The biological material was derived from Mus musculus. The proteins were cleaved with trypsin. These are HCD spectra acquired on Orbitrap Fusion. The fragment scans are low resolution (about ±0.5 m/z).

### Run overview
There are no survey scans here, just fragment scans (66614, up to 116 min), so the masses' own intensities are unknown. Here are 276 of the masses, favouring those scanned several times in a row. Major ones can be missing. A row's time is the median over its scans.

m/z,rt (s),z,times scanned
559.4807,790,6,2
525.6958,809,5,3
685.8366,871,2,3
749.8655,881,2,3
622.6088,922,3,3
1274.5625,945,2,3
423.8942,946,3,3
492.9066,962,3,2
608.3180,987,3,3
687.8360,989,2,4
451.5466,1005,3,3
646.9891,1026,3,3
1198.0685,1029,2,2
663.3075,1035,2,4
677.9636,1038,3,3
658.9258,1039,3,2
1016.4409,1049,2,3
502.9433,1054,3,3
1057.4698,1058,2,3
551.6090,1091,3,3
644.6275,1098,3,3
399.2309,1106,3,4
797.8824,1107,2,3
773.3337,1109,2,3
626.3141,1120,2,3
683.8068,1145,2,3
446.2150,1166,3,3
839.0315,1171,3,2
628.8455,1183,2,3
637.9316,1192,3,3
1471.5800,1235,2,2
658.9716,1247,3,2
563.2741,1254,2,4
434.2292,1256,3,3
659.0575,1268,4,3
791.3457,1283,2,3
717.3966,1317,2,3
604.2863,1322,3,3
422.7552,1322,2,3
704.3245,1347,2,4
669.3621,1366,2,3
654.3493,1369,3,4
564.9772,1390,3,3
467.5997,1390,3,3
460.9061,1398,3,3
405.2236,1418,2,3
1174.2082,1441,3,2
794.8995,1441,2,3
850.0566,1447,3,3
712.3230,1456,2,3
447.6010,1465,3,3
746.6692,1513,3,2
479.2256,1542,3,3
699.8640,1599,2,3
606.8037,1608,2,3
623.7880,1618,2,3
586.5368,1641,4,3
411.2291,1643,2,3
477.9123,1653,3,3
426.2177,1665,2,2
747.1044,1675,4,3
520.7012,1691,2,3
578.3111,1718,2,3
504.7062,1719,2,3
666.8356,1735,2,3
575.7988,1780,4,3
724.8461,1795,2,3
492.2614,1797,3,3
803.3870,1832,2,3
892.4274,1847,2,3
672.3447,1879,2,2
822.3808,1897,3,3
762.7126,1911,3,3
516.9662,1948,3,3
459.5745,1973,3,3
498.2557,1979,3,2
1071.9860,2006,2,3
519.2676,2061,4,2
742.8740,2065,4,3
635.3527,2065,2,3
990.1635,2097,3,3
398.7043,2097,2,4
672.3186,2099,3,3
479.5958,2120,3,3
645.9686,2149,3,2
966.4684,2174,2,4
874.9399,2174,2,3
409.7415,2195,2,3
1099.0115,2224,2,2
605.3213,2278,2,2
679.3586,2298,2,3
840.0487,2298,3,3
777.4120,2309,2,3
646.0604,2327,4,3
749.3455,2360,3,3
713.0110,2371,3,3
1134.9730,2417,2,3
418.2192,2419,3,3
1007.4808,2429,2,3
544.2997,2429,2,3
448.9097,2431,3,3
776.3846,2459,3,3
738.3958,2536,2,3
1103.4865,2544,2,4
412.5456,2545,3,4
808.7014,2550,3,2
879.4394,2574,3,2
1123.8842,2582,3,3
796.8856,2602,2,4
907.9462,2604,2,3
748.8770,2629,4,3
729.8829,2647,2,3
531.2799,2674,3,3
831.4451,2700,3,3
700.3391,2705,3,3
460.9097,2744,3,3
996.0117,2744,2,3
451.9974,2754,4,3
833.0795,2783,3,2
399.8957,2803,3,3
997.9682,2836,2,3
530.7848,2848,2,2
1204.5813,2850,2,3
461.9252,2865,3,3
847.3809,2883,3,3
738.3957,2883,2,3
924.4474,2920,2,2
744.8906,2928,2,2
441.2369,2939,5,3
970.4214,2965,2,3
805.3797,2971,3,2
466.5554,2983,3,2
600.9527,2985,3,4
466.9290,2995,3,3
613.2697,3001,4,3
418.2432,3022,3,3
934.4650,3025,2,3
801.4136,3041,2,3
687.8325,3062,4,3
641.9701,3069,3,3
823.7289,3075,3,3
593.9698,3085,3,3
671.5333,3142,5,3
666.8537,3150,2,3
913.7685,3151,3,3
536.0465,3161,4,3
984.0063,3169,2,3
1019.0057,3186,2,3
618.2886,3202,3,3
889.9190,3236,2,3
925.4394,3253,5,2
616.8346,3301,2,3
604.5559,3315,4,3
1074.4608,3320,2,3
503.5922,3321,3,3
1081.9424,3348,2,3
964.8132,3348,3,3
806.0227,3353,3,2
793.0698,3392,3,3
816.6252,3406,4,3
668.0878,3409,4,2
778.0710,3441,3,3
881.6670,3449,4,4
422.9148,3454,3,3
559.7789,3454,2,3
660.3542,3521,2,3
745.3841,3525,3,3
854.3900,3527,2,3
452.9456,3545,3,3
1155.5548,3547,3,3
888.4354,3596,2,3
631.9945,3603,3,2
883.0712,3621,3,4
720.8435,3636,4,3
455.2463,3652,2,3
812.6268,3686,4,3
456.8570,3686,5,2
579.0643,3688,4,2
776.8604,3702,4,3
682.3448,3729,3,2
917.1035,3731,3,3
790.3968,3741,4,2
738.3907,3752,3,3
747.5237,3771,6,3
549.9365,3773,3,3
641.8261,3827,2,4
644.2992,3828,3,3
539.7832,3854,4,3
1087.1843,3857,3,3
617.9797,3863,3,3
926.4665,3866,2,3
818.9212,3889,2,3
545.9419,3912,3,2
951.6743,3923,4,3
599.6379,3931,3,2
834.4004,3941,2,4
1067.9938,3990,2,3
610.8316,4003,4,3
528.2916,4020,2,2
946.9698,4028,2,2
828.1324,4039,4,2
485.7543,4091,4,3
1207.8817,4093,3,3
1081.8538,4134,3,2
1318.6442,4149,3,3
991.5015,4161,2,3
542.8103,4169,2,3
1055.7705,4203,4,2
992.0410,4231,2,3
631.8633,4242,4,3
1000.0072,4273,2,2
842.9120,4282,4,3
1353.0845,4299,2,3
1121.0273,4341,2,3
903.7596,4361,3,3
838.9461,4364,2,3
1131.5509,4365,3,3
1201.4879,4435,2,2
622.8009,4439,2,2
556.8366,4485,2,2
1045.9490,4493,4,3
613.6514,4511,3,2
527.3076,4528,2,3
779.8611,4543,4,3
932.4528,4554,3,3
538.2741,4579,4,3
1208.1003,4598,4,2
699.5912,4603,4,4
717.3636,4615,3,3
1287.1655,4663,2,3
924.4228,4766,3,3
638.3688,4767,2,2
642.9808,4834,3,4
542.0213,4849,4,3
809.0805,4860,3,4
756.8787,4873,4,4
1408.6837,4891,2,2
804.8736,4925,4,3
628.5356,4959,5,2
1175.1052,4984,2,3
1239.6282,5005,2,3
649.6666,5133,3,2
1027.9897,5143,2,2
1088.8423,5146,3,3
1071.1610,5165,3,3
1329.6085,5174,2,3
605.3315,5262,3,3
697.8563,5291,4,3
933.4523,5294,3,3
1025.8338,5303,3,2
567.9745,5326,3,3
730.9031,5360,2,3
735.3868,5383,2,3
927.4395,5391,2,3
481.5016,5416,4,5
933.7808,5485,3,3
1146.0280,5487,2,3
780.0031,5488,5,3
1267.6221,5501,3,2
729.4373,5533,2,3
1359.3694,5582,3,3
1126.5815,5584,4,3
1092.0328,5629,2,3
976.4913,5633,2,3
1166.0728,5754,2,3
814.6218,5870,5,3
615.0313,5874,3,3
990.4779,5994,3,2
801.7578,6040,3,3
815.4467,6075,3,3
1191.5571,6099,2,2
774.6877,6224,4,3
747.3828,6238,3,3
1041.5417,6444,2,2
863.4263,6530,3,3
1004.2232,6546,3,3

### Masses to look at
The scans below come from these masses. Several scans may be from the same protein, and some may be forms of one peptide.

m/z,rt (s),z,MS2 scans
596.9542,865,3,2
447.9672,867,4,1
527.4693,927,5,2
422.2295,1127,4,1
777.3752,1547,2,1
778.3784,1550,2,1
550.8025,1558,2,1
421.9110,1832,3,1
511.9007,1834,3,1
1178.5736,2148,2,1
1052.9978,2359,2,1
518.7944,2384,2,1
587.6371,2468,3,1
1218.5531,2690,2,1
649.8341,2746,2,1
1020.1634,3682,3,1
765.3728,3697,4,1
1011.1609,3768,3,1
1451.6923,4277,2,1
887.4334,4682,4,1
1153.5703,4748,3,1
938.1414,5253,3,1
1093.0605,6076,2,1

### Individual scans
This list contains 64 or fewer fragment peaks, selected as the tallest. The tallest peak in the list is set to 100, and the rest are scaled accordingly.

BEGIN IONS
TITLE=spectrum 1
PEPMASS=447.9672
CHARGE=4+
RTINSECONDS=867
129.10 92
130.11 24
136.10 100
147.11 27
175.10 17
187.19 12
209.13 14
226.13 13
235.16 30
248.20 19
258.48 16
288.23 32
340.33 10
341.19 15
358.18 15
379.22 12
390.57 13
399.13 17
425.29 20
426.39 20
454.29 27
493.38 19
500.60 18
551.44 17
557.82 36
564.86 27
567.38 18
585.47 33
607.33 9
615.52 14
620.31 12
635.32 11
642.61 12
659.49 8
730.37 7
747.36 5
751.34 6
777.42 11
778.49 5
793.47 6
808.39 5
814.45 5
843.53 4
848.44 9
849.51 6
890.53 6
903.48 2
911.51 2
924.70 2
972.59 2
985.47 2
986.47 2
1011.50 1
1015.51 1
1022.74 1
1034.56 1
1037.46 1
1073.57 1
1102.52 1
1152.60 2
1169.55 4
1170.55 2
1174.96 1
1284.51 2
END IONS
Possible peptides:
#1 VYNKDPSHAFNHMTK [very high]
Source protein: Sickle tail protein (Skt, A2AQ25)
Explained peaks: 129.10 -> y1-18, 136.10 -> Imm-Y, 147.11 -> y1, 235.16 -> a2, 248.20 -> y2, 358.18 -> y9^3, 379.22 -> y3, 390.57 -> y10^3, 493.38 -> y8^2, 585.47 -> y10^2, 620.31 -> b5, 642.61 -> y11^2, 777.42 -> y6, 778.49 -> y6+i, 848.44 -> y7, 849.51 -> y7+i, 985.47 -> y8, 1169.55 -> y10, 1170.55 -> y10+i, 1284.51 -> y11

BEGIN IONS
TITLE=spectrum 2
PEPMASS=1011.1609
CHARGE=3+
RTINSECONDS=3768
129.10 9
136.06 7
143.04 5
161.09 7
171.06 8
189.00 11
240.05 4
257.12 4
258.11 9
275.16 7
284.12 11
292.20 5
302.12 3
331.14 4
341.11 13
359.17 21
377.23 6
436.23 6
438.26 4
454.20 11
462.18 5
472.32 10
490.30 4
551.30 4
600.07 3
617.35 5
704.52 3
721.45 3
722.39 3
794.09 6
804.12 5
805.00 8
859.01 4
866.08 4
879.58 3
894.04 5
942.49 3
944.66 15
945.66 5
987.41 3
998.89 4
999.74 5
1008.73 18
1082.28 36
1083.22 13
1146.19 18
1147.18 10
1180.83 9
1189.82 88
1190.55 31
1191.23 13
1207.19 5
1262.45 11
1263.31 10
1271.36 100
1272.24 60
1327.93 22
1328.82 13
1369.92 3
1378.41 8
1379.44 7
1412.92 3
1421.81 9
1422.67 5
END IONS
Possible peptides:
#1 STSTLYSQFQTAESENRSYEGILYKK picked at isotope +1 [very high]
Source protein: Myotubularin-related protein 5 (Sbf1, Q6ZPE2)
Explained peaks: 129.10 -> y1-18, 136.06 -> Imm-Y, 161.09 -> a2, 171.06 -> b2-18, 189.00 -> b2, 257.12 -> y2-18, 258.11 -> b3-18 or y2-17, 275.16 -> y2, 359.17 -> b4-18, 377.23 -> b4, 438.26 -> y3, 472.32 -> b5-18, 490.30 -> b5, 551.30 -> y4, 704.52 -> y6-17, 721.45 -> y6, 794.09 -> y13^2, 894.04 -> y15^2, 944.66 -> y16^2, 1008.73 -> y17^2, 1082.28 -> y18^2, 1146.19 -> y19^2, 1180.83 -> y20-18^2, 1189.82 -> y20^2, 1262.45 -> y21-18^2 or y21-17^2, 1271.36 -> y21^2, 1327.93 -> y22^2, 1378.41 -> y23^2, 1421.81 -> y24^2

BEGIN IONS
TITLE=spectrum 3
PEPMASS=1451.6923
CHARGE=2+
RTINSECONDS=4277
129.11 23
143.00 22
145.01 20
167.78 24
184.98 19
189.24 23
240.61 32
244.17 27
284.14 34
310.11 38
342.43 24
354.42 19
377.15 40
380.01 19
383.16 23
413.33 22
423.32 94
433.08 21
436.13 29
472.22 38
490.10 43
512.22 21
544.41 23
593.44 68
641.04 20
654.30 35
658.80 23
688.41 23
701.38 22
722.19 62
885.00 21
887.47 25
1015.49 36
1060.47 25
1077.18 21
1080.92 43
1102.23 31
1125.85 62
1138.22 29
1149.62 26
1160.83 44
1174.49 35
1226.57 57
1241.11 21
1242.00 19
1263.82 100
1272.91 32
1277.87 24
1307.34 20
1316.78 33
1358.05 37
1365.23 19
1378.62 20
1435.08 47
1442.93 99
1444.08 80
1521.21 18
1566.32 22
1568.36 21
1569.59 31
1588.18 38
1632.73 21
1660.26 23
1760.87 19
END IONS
Possible peptides:
#1 STSTLYSQFQTAESENRSYEGILYK [very high]
Source protein: Myotubularin-related protein 5 (Sbf1, Q6ZPE2)
Explained peaks: 129.11 -> y1-18, 189.24 -> b2, 310.11 -> y2, 377.15 -> b4, 423.32 -> y3, 472.22 -> b5-18, 490.10 -> b5, 593.44 -> y5, 722.19 -> y6 or b7-18, 1015.49 -> b9, 1125.85 -> y19^2, 1226.57 -> b11-18, 1263.82 -> y21^2, 1358.05 -> y23^2, 1378.62 -> b24^2, 1442.93 -> precursor-18^2, 1632.73 -> a15

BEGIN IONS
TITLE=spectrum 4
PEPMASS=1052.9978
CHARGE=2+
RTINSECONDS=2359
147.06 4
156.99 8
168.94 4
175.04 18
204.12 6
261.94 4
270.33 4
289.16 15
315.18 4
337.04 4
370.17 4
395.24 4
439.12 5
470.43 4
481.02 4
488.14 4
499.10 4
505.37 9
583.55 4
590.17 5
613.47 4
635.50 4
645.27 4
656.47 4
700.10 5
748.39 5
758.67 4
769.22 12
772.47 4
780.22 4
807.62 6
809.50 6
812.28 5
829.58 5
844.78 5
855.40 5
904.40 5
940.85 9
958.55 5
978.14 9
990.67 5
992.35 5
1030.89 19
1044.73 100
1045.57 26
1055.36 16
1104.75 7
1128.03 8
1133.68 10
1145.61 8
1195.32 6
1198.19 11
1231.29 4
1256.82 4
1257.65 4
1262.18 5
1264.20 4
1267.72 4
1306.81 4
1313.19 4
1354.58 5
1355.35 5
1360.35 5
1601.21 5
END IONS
Possible peptides:
#1 RSTSTLYSQFQTAESENR [high]
Source protein: Myotubularin-related protein 5 (Sbf1, Q6ZPE2)
Explained peaks: 156.99 -> y1-18, 175.04 -> y1, 289.16 -> y2, 505.37 -> y4, 809.50 -> b7

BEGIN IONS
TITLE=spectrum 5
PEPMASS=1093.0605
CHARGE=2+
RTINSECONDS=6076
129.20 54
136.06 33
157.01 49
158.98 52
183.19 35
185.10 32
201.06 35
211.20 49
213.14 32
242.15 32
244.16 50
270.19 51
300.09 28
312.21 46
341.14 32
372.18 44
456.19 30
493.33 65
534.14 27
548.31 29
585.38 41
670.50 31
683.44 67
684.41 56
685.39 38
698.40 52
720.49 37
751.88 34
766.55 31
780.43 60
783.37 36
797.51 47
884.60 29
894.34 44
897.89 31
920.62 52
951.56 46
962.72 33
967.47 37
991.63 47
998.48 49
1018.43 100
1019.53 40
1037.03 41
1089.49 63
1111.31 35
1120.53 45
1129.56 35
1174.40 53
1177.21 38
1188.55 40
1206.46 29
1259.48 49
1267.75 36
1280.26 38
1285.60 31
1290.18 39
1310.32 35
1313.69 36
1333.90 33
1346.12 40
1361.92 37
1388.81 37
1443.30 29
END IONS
Possible peptides:
#1 GVIDLAEVEAVAPGT[Phospho]PTIGAPK [high]
Source protein: Myotubularin-related protein 5 (Sbf1, Q6ZPE2)
Explained peaks: 157.01 -> b2, 242.15 -> a3, 244.16 -> y2, 270.19 -> b3, 372.18 -> y4, 683.44 -> y7, 698.40 -> b7, 797.51 -> b8, 991.63 -> y11-98, 1018.43 -> y10, 1019.53 -> y10+i, 1089.49 -> y11, 1188.55 -> y12, 1259.48 -> y13, 1388.81 -> y14

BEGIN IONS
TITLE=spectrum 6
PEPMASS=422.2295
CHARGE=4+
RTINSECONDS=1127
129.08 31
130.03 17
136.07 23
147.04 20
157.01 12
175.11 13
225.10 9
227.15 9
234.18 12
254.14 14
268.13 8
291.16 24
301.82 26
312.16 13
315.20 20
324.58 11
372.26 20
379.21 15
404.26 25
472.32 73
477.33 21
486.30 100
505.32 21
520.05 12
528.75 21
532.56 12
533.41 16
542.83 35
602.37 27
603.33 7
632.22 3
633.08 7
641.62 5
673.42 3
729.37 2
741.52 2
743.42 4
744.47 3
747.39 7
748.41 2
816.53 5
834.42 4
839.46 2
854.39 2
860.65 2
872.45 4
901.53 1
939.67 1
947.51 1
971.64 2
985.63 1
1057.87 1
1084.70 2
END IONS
Possible peptides:
#1 SRKYPDSHLPTLGSK [very high]
Source protein: Sickle tail protein (Skt, A2AQ25)
Explained peaks: 129.08 -> y1-18, 136.07 -> Imm-Y, 147.04 -> y1, 227.15 -> b2-17, 234.18 -> y2, 268.13 -> b4^2, 291.16 -> y3, 301.82 -> y6^2, 324.58 -> b8^3, 372.26 -> b3, 404.26 -> y4, 477.33 -> b8-18^2, 486.30 -> b8^2, 505.32 -> y5, 542.83 -> b9^2, 602.37 -> y6, 603.33 -> y6+i, 633.08 -> b11-18^2, 747.39 -> b6, 748.41 -> b6+i, 816.53 -> b7-18, 834.42 -> b7, 1084.70 -> b9

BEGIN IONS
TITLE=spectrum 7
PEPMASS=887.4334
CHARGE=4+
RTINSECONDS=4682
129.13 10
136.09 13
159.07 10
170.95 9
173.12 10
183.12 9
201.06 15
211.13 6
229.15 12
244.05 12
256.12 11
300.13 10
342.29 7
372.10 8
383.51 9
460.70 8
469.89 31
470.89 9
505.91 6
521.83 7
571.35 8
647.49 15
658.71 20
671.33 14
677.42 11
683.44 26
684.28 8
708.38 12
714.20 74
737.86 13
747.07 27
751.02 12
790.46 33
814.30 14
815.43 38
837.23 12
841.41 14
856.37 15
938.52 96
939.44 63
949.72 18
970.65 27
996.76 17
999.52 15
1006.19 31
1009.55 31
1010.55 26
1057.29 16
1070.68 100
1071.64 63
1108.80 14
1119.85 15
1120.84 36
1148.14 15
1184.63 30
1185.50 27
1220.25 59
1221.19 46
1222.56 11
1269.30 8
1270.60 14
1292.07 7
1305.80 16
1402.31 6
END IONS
Relative to scan 5, this peptide measures about 1361.60 Da heavier. The peaks in common include that scan's y2, y4 and y7.
Possible peptides:
#1 YYDHRMDTECKGVIDLAEVEAVAPGTPTIGAPK [high]
Source protein: Myotubularin-related protein 5 (Sbf1, Q6ZPE2)
Explained peaks: 129.13 -> y1-18, 136.09 -> Imm-Y, 244.05 -> y2, 342.29 -> y7^2, 372.10 -> y4, 469.89 -> y10^2, 647.49 -> b16^3, 671.33 -> b17^3, 683.44 -> y7, 684.28 -> y7+i, 714.20 -> b18^3, 747.07 -> b19^3, 790.46 -> b20^3, 841.41 -> y9, 856.37 -> b14^2 or y26^3, 938.52 -> y10, 939.44 -> y10+i, 970.65 -> b16^2, 1006.19 -> b17^2, 1009.55 -> y11, 1070.68 -> b18^2, 1108.80 -> y12 or y23-17^2, 1119.85 -> b19^2, 1184.63 -> b20^2, 1220.25 -> b21^2

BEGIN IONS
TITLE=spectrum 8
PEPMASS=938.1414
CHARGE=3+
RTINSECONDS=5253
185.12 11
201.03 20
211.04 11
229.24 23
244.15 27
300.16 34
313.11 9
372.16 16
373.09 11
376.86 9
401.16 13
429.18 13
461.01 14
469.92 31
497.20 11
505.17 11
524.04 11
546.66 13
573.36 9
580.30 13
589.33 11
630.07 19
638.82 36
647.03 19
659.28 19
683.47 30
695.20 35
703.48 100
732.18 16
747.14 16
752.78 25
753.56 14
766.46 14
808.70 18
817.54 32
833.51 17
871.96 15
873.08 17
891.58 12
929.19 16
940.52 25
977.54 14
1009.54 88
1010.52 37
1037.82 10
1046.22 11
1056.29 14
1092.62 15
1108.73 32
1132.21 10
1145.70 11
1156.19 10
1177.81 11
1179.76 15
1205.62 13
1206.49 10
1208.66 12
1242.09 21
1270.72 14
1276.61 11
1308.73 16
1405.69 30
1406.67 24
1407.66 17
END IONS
Against scan 7, the neutral mass is about 734.30 Da lighter. Recurring here: that scan's y2, y4, y7, y10^2 and y11. Shifted by that mass, divided by the ion's charge: that scan's b17^2 to 638.82 (b12^2 here), b18^2 to 703.48 (b13^2 here), b19^2 to 752.78 (b14^2 here), b20^2 to 817.54 (b15^2 here).
Possible peptides:
#1 MDTECKGVIDLAEVEAVAPGTPTIGAPK [very high]
Source protein: Myotubularin-related protein 5 (Sbf1, Q6ZPE2)
Explained peaks: 244.15 -> y2, 372.16 -> y4, 469.92 -> y10^2, 546.66 -> b10^2, 580.30 -> b5, 638.82 -> b12^2, 683.47 -> y7, 703.48 -> b13^2, 752.78 -> b14^2, 766.46 -> y8-18, 817.54 -> b15^2, 929.19 -> b18-18^2, 977.54 -> b9 or b19-18^2, 1009.54 -> y11, 1010.52 -> y11+i, 1092.62 -> b10, 1108.73 -> y12, 1179.76 -> y13, 1205.62 -> b11, 1206.49 -> b11+i, 1276.61 -> b12, 1308.73 -> y14, 1405.69 -> b13, 1406.67 -> b13+i

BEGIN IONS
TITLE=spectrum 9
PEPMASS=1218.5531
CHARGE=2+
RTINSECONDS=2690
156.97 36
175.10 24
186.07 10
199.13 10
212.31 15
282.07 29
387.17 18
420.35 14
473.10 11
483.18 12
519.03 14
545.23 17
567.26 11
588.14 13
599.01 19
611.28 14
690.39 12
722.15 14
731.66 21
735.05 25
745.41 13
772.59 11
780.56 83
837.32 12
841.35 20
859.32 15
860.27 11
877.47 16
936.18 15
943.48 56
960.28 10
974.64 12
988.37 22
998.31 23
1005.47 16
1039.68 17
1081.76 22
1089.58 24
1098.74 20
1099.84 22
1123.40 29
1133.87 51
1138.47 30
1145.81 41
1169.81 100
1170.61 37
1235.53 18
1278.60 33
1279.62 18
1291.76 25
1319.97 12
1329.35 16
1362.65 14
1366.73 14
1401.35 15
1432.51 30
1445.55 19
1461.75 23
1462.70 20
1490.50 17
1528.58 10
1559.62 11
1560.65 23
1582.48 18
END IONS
Possible peptides:
#1 AAPTTSSSSSPPSPAS[Phospho]PTSLNQGAR [high]
Source protein: Sickle tail protein (Skt, A2AQ25)
Explained peaks: 156.97 -> y1-18, 175.10 -> y1, 212.31 -> a3, 545.23 -> y5, 731.66 -> y15-98^2 or y14^2, 745.41 -> y7, 780.56 -> y15^2, 859.32 -> b10-18, 877.47 -> b10, 943.48 -> y9, 974.64 -> b11, 1133.87 -> y24-98^2, 1169.81 -> precursor-98^2, 1278.60 -> y12, 1279.62 -> y12+i, 1445.55 -> y14-17, 1461.75 -> y15-98, 1559.62 -> y15

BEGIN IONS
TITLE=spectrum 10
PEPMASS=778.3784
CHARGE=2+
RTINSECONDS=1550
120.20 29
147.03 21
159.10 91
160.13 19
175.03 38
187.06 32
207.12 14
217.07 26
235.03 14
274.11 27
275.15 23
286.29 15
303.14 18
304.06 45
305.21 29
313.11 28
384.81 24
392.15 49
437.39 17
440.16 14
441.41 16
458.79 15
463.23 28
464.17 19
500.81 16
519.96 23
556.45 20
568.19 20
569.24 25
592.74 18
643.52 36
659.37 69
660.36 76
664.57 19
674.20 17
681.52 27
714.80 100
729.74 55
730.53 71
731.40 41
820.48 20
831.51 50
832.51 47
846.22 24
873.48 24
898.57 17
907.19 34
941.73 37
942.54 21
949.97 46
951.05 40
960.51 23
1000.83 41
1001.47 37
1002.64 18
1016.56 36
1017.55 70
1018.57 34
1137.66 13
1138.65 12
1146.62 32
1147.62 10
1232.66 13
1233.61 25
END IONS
Possible peptides:
#1 SSFSEGQTAPVASGTK picked at isotope +2 [very high]
Source protein: Run domain Beclin-1-interacting and cysteine-rich domain-containing protein (Rubcn, Q80U62)
Explained peaks: 120.20 -> Imm-F, 147.03 -> y1 or a2, 175.03 -> b2, 304.06 -> b3-18, 305.21 -> y3, 392.15 -> y4, 463.23 -> y5, 659.37 -> y7, 681.52 -> y14-18^2, 730.53 -> y8, 731.40 -> y8+i, 831.51 -> y9, 1016.56 -> y11, 1232.66 -> y13

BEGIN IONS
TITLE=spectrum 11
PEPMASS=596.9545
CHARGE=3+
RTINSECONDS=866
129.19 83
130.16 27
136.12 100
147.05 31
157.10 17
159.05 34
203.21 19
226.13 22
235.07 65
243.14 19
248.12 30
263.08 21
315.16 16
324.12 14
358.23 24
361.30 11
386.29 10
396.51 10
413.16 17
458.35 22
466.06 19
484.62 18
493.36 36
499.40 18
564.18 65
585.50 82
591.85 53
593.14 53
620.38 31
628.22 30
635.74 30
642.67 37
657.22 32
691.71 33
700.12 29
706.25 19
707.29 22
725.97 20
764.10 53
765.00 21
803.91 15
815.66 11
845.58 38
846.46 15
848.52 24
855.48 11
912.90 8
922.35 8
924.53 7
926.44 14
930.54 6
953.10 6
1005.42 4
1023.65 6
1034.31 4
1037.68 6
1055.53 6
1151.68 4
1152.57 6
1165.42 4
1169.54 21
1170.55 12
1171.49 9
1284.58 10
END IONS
Same neutral mass as scan 1, at another charge and at about the same time. The peaks in common include scan 1's y2, y7, y8^2, y9^3, y10, y10^2, y11 and y11^2.
Possible peptides:
#1 VYNKDPSHAFNHMTK [very high]
Source protein: Sickle tail protein (Skt, A2AQ25)
Explained peaks: 129.19 -> y1-18, 136.12 -> Imm-Y, 147.05 -> y1, 235.07 -> a2, 248.12 -> y2, 263.08 -> b2, 358.23 -> y9^3, 361.30 -> y3-18, 493.36 -> y8^2, 564.18 -> y14^3, 585.50 -> y10^2, 620.38 -> b5, 628.22 -> b11-18^2, 642.67 -> y11^2, 706.25 -> b12^2, 707.29 -> y12^2, 764.10 -> y13^2, 845.58 -> y14^2, 848.52 -> y7, 924.53 -> b8-17, 1055.53 -> y9-17, 1151.68 -> y10-18, 1152.57 -> y10-17, 1169.54 -> y10, 1170.55 -> y10+i, 1284.58 -> y11

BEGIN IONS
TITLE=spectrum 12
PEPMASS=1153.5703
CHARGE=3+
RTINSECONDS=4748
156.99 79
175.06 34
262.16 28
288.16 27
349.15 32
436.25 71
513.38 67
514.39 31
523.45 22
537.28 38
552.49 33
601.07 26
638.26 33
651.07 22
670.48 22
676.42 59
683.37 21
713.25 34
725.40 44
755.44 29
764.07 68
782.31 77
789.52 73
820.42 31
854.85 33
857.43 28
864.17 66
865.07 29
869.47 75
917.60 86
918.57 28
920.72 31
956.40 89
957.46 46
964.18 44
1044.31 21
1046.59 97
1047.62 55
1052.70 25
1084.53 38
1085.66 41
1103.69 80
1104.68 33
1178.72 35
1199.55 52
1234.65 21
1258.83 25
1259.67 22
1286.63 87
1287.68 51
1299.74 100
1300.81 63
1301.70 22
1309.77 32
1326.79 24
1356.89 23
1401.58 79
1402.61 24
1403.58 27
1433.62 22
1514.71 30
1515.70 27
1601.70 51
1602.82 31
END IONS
Possible peptides:
#1 RSLGVYLQEGPVGSTLSLSLDSDQSSGSTTSSSR [very high]
Source protein: Myotubularin-related protein 5 (Sbf1, Q6ZPE2)
Explained peaks: 175.06 -> y1, 262.16 -> y2, 349.15 -> y3, 436.25 -> y4, 513.38 -> b5, 514.39 -> b5+i, 537.28 -> y5, 552.49 -> b10^2, 601.07 -> b11^2, 638.26 -> y6, 676.42 -> b6, 725.40 -> y7, 782.31 -> y8, 789.52 -> b7, 869.47 -> y9, 917.60 -> b8, 918.57 -> b8+i, 920.72 -> b18-18^2, 956.40 -> y10, 957.46 -> y10+i, 964.18 -> b19-18^2, 1046.59 -> b9, 1047.62 -> b9+i, 1084.53 -> y11, 1085.66 -> b10-18, 1103.69 -> b10, 1104.68 -> b10+i, 1178.72 -> y24^2, 1199.55 -> y12, 1286.63 -> y13, 1287.68 -> y13+i, 1299.74 -> b12, 1300.81 -> b12+i, 1326.79 -> y27-18^2, 1356.89 -> b13, 1401.58 -> y14, 1402.61 -> y14+i, 1514.71 -> y15, 1515.70 -> y15+i, 1601.70 -> y16, 1602.82 -> y16+i

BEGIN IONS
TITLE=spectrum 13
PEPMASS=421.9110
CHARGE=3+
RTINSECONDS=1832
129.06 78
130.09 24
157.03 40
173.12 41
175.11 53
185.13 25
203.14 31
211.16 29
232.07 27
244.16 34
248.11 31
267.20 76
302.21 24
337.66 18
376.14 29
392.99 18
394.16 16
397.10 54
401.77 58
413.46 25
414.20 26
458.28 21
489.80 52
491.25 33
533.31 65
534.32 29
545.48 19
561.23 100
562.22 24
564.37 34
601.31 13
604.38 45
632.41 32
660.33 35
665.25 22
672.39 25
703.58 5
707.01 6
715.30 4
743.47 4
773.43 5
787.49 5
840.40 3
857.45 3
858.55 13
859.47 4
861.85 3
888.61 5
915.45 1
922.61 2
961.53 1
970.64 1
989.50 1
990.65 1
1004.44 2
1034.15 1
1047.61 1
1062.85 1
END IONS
Possible peptides:
#1 ARWFVLDKTK [very high]
Source protein: Myotubularin-related protein 5 (Sbf1, Q6ZPE2)
Explained peaks: 129.06 -> y1-18, 211.16 -> b2-17, 248.11 -> y2, 376.14 -> y3, 414.20 -> b3, 491.25 -> y4, 533.31 -> a4, 561.23 -> b4, 562.22 -> b4+i, 604.38 -> y5, 660.33 -> b5, 703.58 -> y6, 773.43 -> b6, 888.61 -> b7

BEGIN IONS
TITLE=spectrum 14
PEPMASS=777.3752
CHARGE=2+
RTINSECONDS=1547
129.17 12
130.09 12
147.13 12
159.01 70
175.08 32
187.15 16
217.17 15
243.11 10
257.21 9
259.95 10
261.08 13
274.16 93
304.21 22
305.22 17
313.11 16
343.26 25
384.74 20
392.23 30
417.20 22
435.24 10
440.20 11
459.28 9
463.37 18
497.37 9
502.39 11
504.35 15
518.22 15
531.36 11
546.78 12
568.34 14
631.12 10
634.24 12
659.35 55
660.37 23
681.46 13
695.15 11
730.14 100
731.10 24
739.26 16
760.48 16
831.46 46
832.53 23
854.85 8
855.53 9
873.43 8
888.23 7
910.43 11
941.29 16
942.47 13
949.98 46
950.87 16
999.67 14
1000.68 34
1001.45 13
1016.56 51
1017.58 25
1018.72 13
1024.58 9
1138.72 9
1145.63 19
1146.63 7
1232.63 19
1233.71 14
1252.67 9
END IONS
Possible peptides:
#1 SSFSEGQTAPVASGTK [very high]
Source protein: Run domain Beclin-1-interacting and cysteine-rich domain-containing protein (Rubcn, Q80U62)
Explained peaks: 129.17 -> y1-18, 130.09 -> y1-17, 147.13 -> y1 or a2, 175.08 -> b2, 304.21 -> b3-18, 305.22 -> y3, 392.23 -> y4, 463.37 -> y5, 659.35 -> y7, 660.37 -> y7+i, 831.46 -> y9, 832.53 -> y9+i, 1016.56 -> y11, 1017.58 -> y11+i, 1145.63 -> y12, 1146.63 -> y12+i, 1232.63 -> y13, 1233.71 -> y13+i

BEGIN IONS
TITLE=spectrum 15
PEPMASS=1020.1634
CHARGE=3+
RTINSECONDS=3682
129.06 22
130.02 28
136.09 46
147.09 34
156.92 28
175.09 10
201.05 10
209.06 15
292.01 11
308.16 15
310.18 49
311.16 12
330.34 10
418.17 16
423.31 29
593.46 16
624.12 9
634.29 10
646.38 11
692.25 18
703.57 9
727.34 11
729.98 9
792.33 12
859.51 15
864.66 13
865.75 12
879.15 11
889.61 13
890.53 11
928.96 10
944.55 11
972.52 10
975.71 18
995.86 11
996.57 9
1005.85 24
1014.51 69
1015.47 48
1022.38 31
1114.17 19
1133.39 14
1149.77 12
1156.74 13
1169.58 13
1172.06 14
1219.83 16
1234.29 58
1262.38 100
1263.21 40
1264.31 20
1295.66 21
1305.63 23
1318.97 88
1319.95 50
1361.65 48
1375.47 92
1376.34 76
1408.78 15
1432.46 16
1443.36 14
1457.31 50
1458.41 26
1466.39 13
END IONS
Relative to scan 3, this peptide measures about 156.10 Da heavier. Recurring here: scan 3's y2, y3 and y5. Moved by the same mass: that scan's b5 to 646.38 (b6 here).
Possible peptides:
#1 RSTSTLYSQFQTAESENRSYEGILYK [high]
Source protein: Myotubularin-related protein 5 (Sbf1, Q6ZPE2)
Explained peaks: 129.06 -> a1 or y1-18, 130.02 -> y1-17, 136.09 -> Imm-Y, 147.09 -> y1, 310.18 -> y2, 423.31 -> y3, 593.46 -> y5, 646.38 -> b6, 727.34 -> b13-18^2, 729.98 -> y12^2, 944.55 -> y16^2, 972.52 -> y8, 996.57 -> a9, 1014.51 -> precursor-18^3, 1262.38 -> b22^2, 1318.97 -> b23^2, 1375.47 -> b24^2

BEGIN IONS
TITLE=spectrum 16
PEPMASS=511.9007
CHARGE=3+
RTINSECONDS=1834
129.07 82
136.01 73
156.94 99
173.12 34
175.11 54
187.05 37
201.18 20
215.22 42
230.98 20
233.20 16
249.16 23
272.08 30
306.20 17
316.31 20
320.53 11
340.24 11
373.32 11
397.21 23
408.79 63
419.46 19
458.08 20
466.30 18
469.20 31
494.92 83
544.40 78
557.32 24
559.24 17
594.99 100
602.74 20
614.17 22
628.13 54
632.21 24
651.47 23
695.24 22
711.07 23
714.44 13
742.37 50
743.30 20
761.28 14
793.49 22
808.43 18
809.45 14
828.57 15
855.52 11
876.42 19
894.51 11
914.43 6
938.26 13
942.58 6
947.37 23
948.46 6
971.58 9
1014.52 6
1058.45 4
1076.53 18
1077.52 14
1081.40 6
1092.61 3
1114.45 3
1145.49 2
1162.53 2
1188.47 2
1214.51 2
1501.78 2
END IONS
Possible peptides:
#1 LTDKEADEYYMR [very high]
Source protein: Protein shisa-6 (Shisa6, Q3UH99)
Explained peaks: 136.01 -> Imm-Y, 175.11 -> y1, 187.05 -> a2, 215.22 -> b2, 306.20 -> y2, 469.20 -> y3, 602.74 -> y9^2, 632.21 -> y4, 651.47 -> y10-18^2, 711.07 -> y11^2, 761.28 -> y5, 876.42 -> y6, 947.37 -> y7, 948.46 -> y7+i, 1058.45 -> y8-18, 1076.53 -> y8, 1077.52 -> y8+i

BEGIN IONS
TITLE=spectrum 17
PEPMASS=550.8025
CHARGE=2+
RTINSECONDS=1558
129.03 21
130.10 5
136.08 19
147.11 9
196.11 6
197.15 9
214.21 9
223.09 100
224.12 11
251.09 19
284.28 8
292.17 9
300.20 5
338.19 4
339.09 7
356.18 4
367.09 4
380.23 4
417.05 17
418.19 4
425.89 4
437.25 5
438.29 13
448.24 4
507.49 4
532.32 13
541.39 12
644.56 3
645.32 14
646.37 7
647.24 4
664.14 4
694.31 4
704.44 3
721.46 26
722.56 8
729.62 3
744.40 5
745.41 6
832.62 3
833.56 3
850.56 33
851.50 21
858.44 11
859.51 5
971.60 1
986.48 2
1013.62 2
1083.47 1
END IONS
Possible peptides:
#1 SYEGILYKK [very high]
Source protein: Myotubularin-related protein 5 (Sbf1, Q6ZPE2)
Explained peaks: 129.03 -> y1-18, 136.08 -> Imm-Y, 147.11 -> y1, 223.09 -> a2, 251.09 -> b2, 380.23 -> b3, 425.89 -> y7^2, 437.25 -> b4, 438.29 -> y3, 507.49 -> y8^2, 532.32 -> b5-18, 645.32 -> b6-18, 646.37 -> b6-18+i, 704.44 -> y6-17, 721.46 -> y6, 722.56 -> y6+i, 832.62 -> y7-18, 850.56 -> y7, 851.50 -> y7+i, 1013.62 -> y8

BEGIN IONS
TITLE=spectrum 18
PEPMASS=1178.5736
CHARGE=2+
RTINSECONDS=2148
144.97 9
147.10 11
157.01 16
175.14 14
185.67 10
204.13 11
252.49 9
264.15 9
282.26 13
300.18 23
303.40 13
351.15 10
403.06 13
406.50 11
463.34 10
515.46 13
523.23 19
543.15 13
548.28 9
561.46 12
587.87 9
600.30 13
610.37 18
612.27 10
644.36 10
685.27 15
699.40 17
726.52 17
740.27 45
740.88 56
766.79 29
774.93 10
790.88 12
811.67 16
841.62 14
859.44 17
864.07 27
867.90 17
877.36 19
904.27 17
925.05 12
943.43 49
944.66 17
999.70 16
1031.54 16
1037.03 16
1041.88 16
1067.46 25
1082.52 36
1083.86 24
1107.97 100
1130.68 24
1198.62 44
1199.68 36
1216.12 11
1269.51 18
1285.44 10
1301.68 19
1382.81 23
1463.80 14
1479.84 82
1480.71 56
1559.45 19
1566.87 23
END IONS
Against scan 9, the neutral mass is about 79.96 Da lighter. Recurring here: scan 9's b10, y1 and y9. Shifted by that mass, divided by the ion's charge: that scan's y12 to 1198.62, y15 to 1479.84, y15^2 to 740.88.
Possible peptides:
#1 AAPTTSSSSSPPSPASPTSLNQGAR [high]
Source protein: Sickle tail protein (Skt, A2AQ25)
Explained peaks: 157.01 -> y1-18, 175.14 -> y1, 303.40 -> y3, 685.27 -> b8-18, 740.88 -> y15^2, 859.44 -> b10-18, 877.36 -> b10, 943.43 -> y9, 1107.97 -> y23^2, 1198.62 -> y12, 1199.68 -> y12+i, 1285.44 -> y13, 1382.81 -> y14, 1479.84 -> y15, 1480.71 -> y15+i, 1566.87 -> y16

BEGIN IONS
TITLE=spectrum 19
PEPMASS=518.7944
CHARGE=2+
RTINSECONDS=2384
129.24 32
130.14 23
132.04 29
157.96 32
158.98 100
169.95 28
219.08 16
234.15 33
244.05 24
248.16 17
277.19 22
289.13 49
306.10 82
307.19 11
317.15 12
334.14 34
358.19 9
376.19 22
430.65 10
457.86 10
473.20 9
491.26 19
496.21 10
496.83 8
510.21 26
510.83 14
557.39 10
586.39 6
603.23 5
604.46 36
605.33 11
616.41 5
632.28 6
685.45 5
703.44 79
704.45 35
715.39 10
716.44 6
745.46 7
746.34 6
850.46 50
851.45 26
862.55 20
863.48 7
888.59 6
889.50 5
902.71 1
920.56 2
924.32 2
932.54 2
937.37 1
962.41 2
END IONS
Compared with scan 13, the neutral mass is about 227.14 Da lighter. The peaks in common include scan 13's y2, y3, y4, y5 and y6. Shifted by that mass: that scan's b4 to 334.14 (b2 here).
Possible peptides:
#1 WFVLDKTK [very high]
Source protein: Myotubularin-related protein 5 (Sbf1, Q6ZPE2)
Explained peaks: 248.16 -> y2, 306.10 -> a2, 317.15 -> b2-17, 334.14 -> b2, 358.19 -> y3-18, 376.19 -> y3, 473.20 -> y4-18, 491.26 -> y4, 586.39 -> y5-18, 604.46 -> y5, 605.33 -> y5+i, 685.45 -> y6-18, 703.44 -> y6, 704.45 -> y6+i, 850.46 -> y7, 851.45 -> y7+i

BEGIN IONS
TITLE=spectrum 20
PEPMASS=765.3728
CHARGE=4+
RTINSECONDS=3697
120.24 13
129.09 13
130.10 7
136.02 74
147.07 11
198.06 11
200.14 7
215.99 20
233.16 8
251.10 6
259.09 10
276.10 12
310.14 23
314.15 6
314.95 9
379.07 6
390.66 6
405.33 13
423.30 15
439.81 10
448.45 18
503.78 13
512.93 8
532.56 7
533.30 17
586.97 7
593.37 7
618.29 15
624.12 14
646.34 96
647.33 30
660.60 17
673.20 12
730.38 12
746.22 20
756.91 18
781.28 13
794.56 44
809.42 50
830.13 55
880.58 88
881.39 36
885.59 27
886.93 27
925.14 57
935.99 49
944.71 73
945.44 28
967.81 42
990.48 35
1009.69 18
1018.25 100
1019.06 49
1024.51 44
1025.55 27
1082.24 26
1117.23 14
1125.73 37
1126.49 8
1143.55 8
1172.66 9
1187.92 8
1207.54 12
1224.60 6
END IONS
Same neutral mass as scan 15, at another charge and at about the same time. Shared peaks include scan 15's b6, y1, y2, y3, y5 and y16^2.
Possible peptides:
#1 RSTSTLYSQFQTAESENRSYEGILYK [very high]
Source protein: Myotubularin-related protein 5 (Sbf1, Q6ZPE2)
Explained peaks: 129.09 -> a1 or y1-18, 136.02 -> Imm-Y, 147.07 -> y1, 310.14 -> y2, 405.33 -> b7^2 or y3-18, 423.30 -> y3, 512.93 -> b9^2, 533.30 -> b5, 593.37 -> y5, 646.34 -> b6, 647.33 -> b6+i, 794.56 -> y13^2, 809.42 -> b7, 830.13 -> y14^2, 880.58 -> y15^2, 885.59 -> y7, 944.71 -> y16^2, 1018.25 -> y17^2, 1024.51 -> b9, 1025.55 -> b9+i, 1082.24 -> y18^2, 1125.73 -> y19^2, 1143.55 -> a10, 1207.54 -> y20^2

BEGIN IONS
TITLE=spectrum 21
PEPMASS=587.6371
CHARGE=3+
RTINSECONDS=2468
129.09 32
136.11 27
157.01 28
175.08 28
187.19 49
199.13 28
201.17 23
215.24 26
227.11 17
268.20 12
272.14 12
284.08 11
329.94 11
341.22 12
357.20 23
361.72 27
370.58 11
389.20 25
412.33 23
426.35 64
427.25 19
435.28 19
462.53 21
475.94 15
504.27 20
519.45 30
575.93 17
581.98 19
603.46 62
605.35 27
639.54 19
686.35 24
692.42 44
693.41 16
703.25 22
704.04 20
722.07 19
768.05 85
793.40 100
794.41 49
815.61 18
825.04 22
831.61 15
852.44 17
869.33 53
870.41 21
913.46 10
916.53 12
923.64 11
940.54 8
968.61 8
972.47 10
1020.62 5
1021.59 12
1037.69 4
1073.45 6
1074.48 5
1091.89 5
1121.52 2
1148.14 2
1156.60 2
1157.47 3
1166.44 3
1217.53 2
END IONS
Possible peptides:
#1 QLRMPNEVTSTDTIR [very high]
Source protein: Sickle tail protein (Skt, A2AQ25)
Explained peaks: 157.01 -> y1-18, 175.08 -> y1, 370.58 -> b6^2, 389.20 -> y3, 426.35 -> b7-18^2, 435.28 -> b7^2, 475.94 -> b8-18^2, 504.27 -> y4, 581.98 -> precursor-18^3, 605.35 -> y5, 692.42 -> y6, 693.41 -> y6+i, 793.40 -> y7, 794.41 -> y7+i, 869.33 -> b7, 870.41 -> b7+i, 968.61 -> b8, 1021.59 -> y9, 1156.60 -> b10

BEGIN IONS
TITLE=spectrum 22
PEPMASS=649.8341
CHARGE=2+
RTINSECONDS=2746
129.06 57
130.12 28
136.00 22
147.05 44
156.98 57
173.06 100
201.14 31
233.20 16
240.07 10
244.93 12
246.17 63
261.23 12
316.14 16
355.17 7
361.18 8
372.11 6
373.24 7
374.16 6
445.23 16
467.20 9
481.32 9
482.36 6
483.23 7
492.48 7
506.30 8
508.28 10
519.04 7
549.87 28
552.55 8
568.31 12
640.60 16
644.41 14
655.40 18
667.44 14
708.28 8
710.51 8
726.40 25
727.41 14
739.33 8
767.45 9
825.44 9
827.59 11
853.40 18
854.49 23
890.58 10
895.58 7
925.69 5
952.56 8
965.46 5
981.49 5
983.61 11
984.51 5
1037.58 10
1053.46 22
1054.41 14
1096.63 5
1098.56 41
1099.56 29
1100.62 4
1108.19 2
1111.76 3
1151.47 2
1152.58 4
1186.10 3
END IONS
Possible peptides:
#1 TVDEKAFFDVK [very high]
Source protein: Myotubularin-related protein 5 (Sbf1, Q6ZPE2)
Explained peaks: 129.06 -> y1-18, 147.05 -> y1, 173.06 -> a2, 201.14 -> b2, 246.17 -> y2, 316.14 -> b3, 361.18 -> y3, 445.23 -> b4, 483.23 -> y8-18^2, 492.48 -> y8^2, 508.28 -> y4, 549.87 -> y9^2, 644.41 -> b6, 655.40 -> y5, 726.40 -> y6, 727.41 -> y6+i, 854.49 -> y7, 965.46 -> y8-18, 983.61 -> y8, 984.51 -> y8+i, 1053.46 -> b9, 1054.41 -> b9+i, 1098.56 -> y9, 1099.56 -> y9+i, 1152.58 -> b10

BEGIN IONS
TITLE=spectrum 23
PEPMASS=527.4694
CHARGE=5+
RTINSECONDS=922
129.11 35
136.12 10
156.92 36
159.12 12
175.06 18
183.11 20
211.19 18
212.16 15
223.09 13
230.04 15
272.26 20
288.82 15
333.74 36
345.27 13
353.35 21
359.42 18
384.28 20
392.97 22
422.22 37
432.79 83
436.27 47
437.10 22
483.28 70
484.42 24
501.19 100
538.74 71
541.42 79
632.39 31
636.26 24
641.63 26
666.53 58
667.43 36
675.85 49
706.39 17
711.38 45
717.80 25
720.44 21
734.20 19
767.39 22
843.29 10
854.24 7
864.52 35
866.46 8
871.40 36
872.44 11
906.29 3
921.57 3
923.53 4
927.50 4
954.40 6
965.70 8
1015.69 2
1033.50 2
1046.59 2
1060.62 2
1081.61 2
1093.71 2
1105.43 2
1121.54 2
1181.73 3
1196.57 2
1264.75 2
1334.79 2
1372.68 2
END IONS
Possible peptides:
#1 GDRQYNHPILSSATQTPTHEKPR [very high]
Source protein: Protein shisa-6 (Shisa6, Q3UH99)
Explained peaks: 136.12 -> Imm-Y, 175.06 -> y1, 272.26 -> y2, 333.74 -> y5^2, 384.28 -> y6^2, 432.79 -> y7^2, 436.27 -> b7^2, 483.28 -> y8^2, 541.42 -> b9^2, 632.39 -> b11-18^2, 641.63 -> b11^2, 666.53 -> y5, 675.85 -> b12-18^2, 706.39 -> a6, 711.38 -> b13-18^2 or y13-18^2, 720.44 -> y13^2 or b13^2, 734.20 -> b6, 767.39 -> y6, 854.24 -> b7-17, 864.52 -> y7, 871.40 -> b7, 872.44 -> b7+i, 965.70 -> y8, 1081.61 -> b9, 1093.71 -> y9, 1181.73 -> b21^2

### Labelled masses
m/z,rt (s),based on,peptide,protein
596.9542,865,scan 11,VYNKDPSHAFNHMTK,Skt
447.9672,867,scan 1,VYNKDPSHAFNHMTK,Skt
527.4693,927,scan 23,GDRQYNHPILSSATQTPTHEKPR,Shisa6
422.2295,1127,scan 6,SRKYPDSHLPTLGSK,Skt
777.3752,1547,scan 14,SSFSEGQTAPVASGTK,Rubcn
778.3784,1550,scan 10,SSFSEGQTAPVASGTK picked at isotope +2,Rubcn
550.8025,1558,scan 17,SYEGILYKK,Sbf1
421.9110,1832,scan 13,ARWFVLDKTK,Sbf1
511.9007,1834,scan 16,LTDKEADEYYMR,Shisa6
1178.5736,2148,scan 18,AAPTTSSSSSPPSPASPTSLNQGAR,Skt
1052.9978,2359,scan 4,RSTSTLYSQFQTAESENR,Sbf1
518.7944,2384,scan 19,WFVLDKTK,Sbf1
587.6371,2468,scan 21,QLRMPNEVTSTDTIR,Skt
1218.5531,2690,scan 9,AAPTTSSSSSPPSPAS[Phospho]PTSLNQGAR,Skt
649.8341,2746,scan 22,TVDEKAFFDVK,Sbf1
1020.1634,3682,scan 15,RSTSTLYSQFQTAESENRSYEGILYK,Sbf1
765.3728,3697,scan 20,RSTSTLYSQFQTAESENRSYEGILYK,Sbf1
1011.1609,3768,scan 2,STSTLYSQFQTAESENRSYEGILYKK picked at isotope +1,Sbf1
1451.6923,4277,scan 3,STSTLYSQFQTAESENRSYEGILYK,Sbf1
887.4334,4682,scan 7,YYDHRMDTECKGVIDLAEVEAVAPGTPTIGAPK,Sbf1
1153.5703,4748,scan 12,RSLGVYLQEGPVGSTLSLSLDSDQSSGSTTSSSR,Sbf1
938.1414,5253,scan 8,MDTECKGVIDLAEVEAVAPGTPTIGAPK,Sbf1
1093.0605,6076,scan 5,GVIDLAEVEAVAPGT[Phospho]PTIGAPK,Sbf1

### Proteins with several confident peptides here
- Scans 1, 6, 9, 11, 18 and 21: 4 peptides of Sickle tail protein (Skt, A2AQ25). These scans cover residues 197-211, 261-275, 455-469 and 1890-1914 of its 1946 residues.
- Scans 2, 3, 4, 5, 7, 8, 12, 13, 15, 17, 19, 20 and 22: 12 peptides of Myotubularin-related protein 5 (Sbf1, Q6ZPE2). These scans cover residues 1707-1740, 1745-1771, 1780-1789 and 1794-1837 of its 1867 residues.
- Scans 16 and 23: 2 peptides of Protein shisa-6 (Shisa6, Q3UH99). These scans cover residues 273-295 and 342-353 of its 525 residues.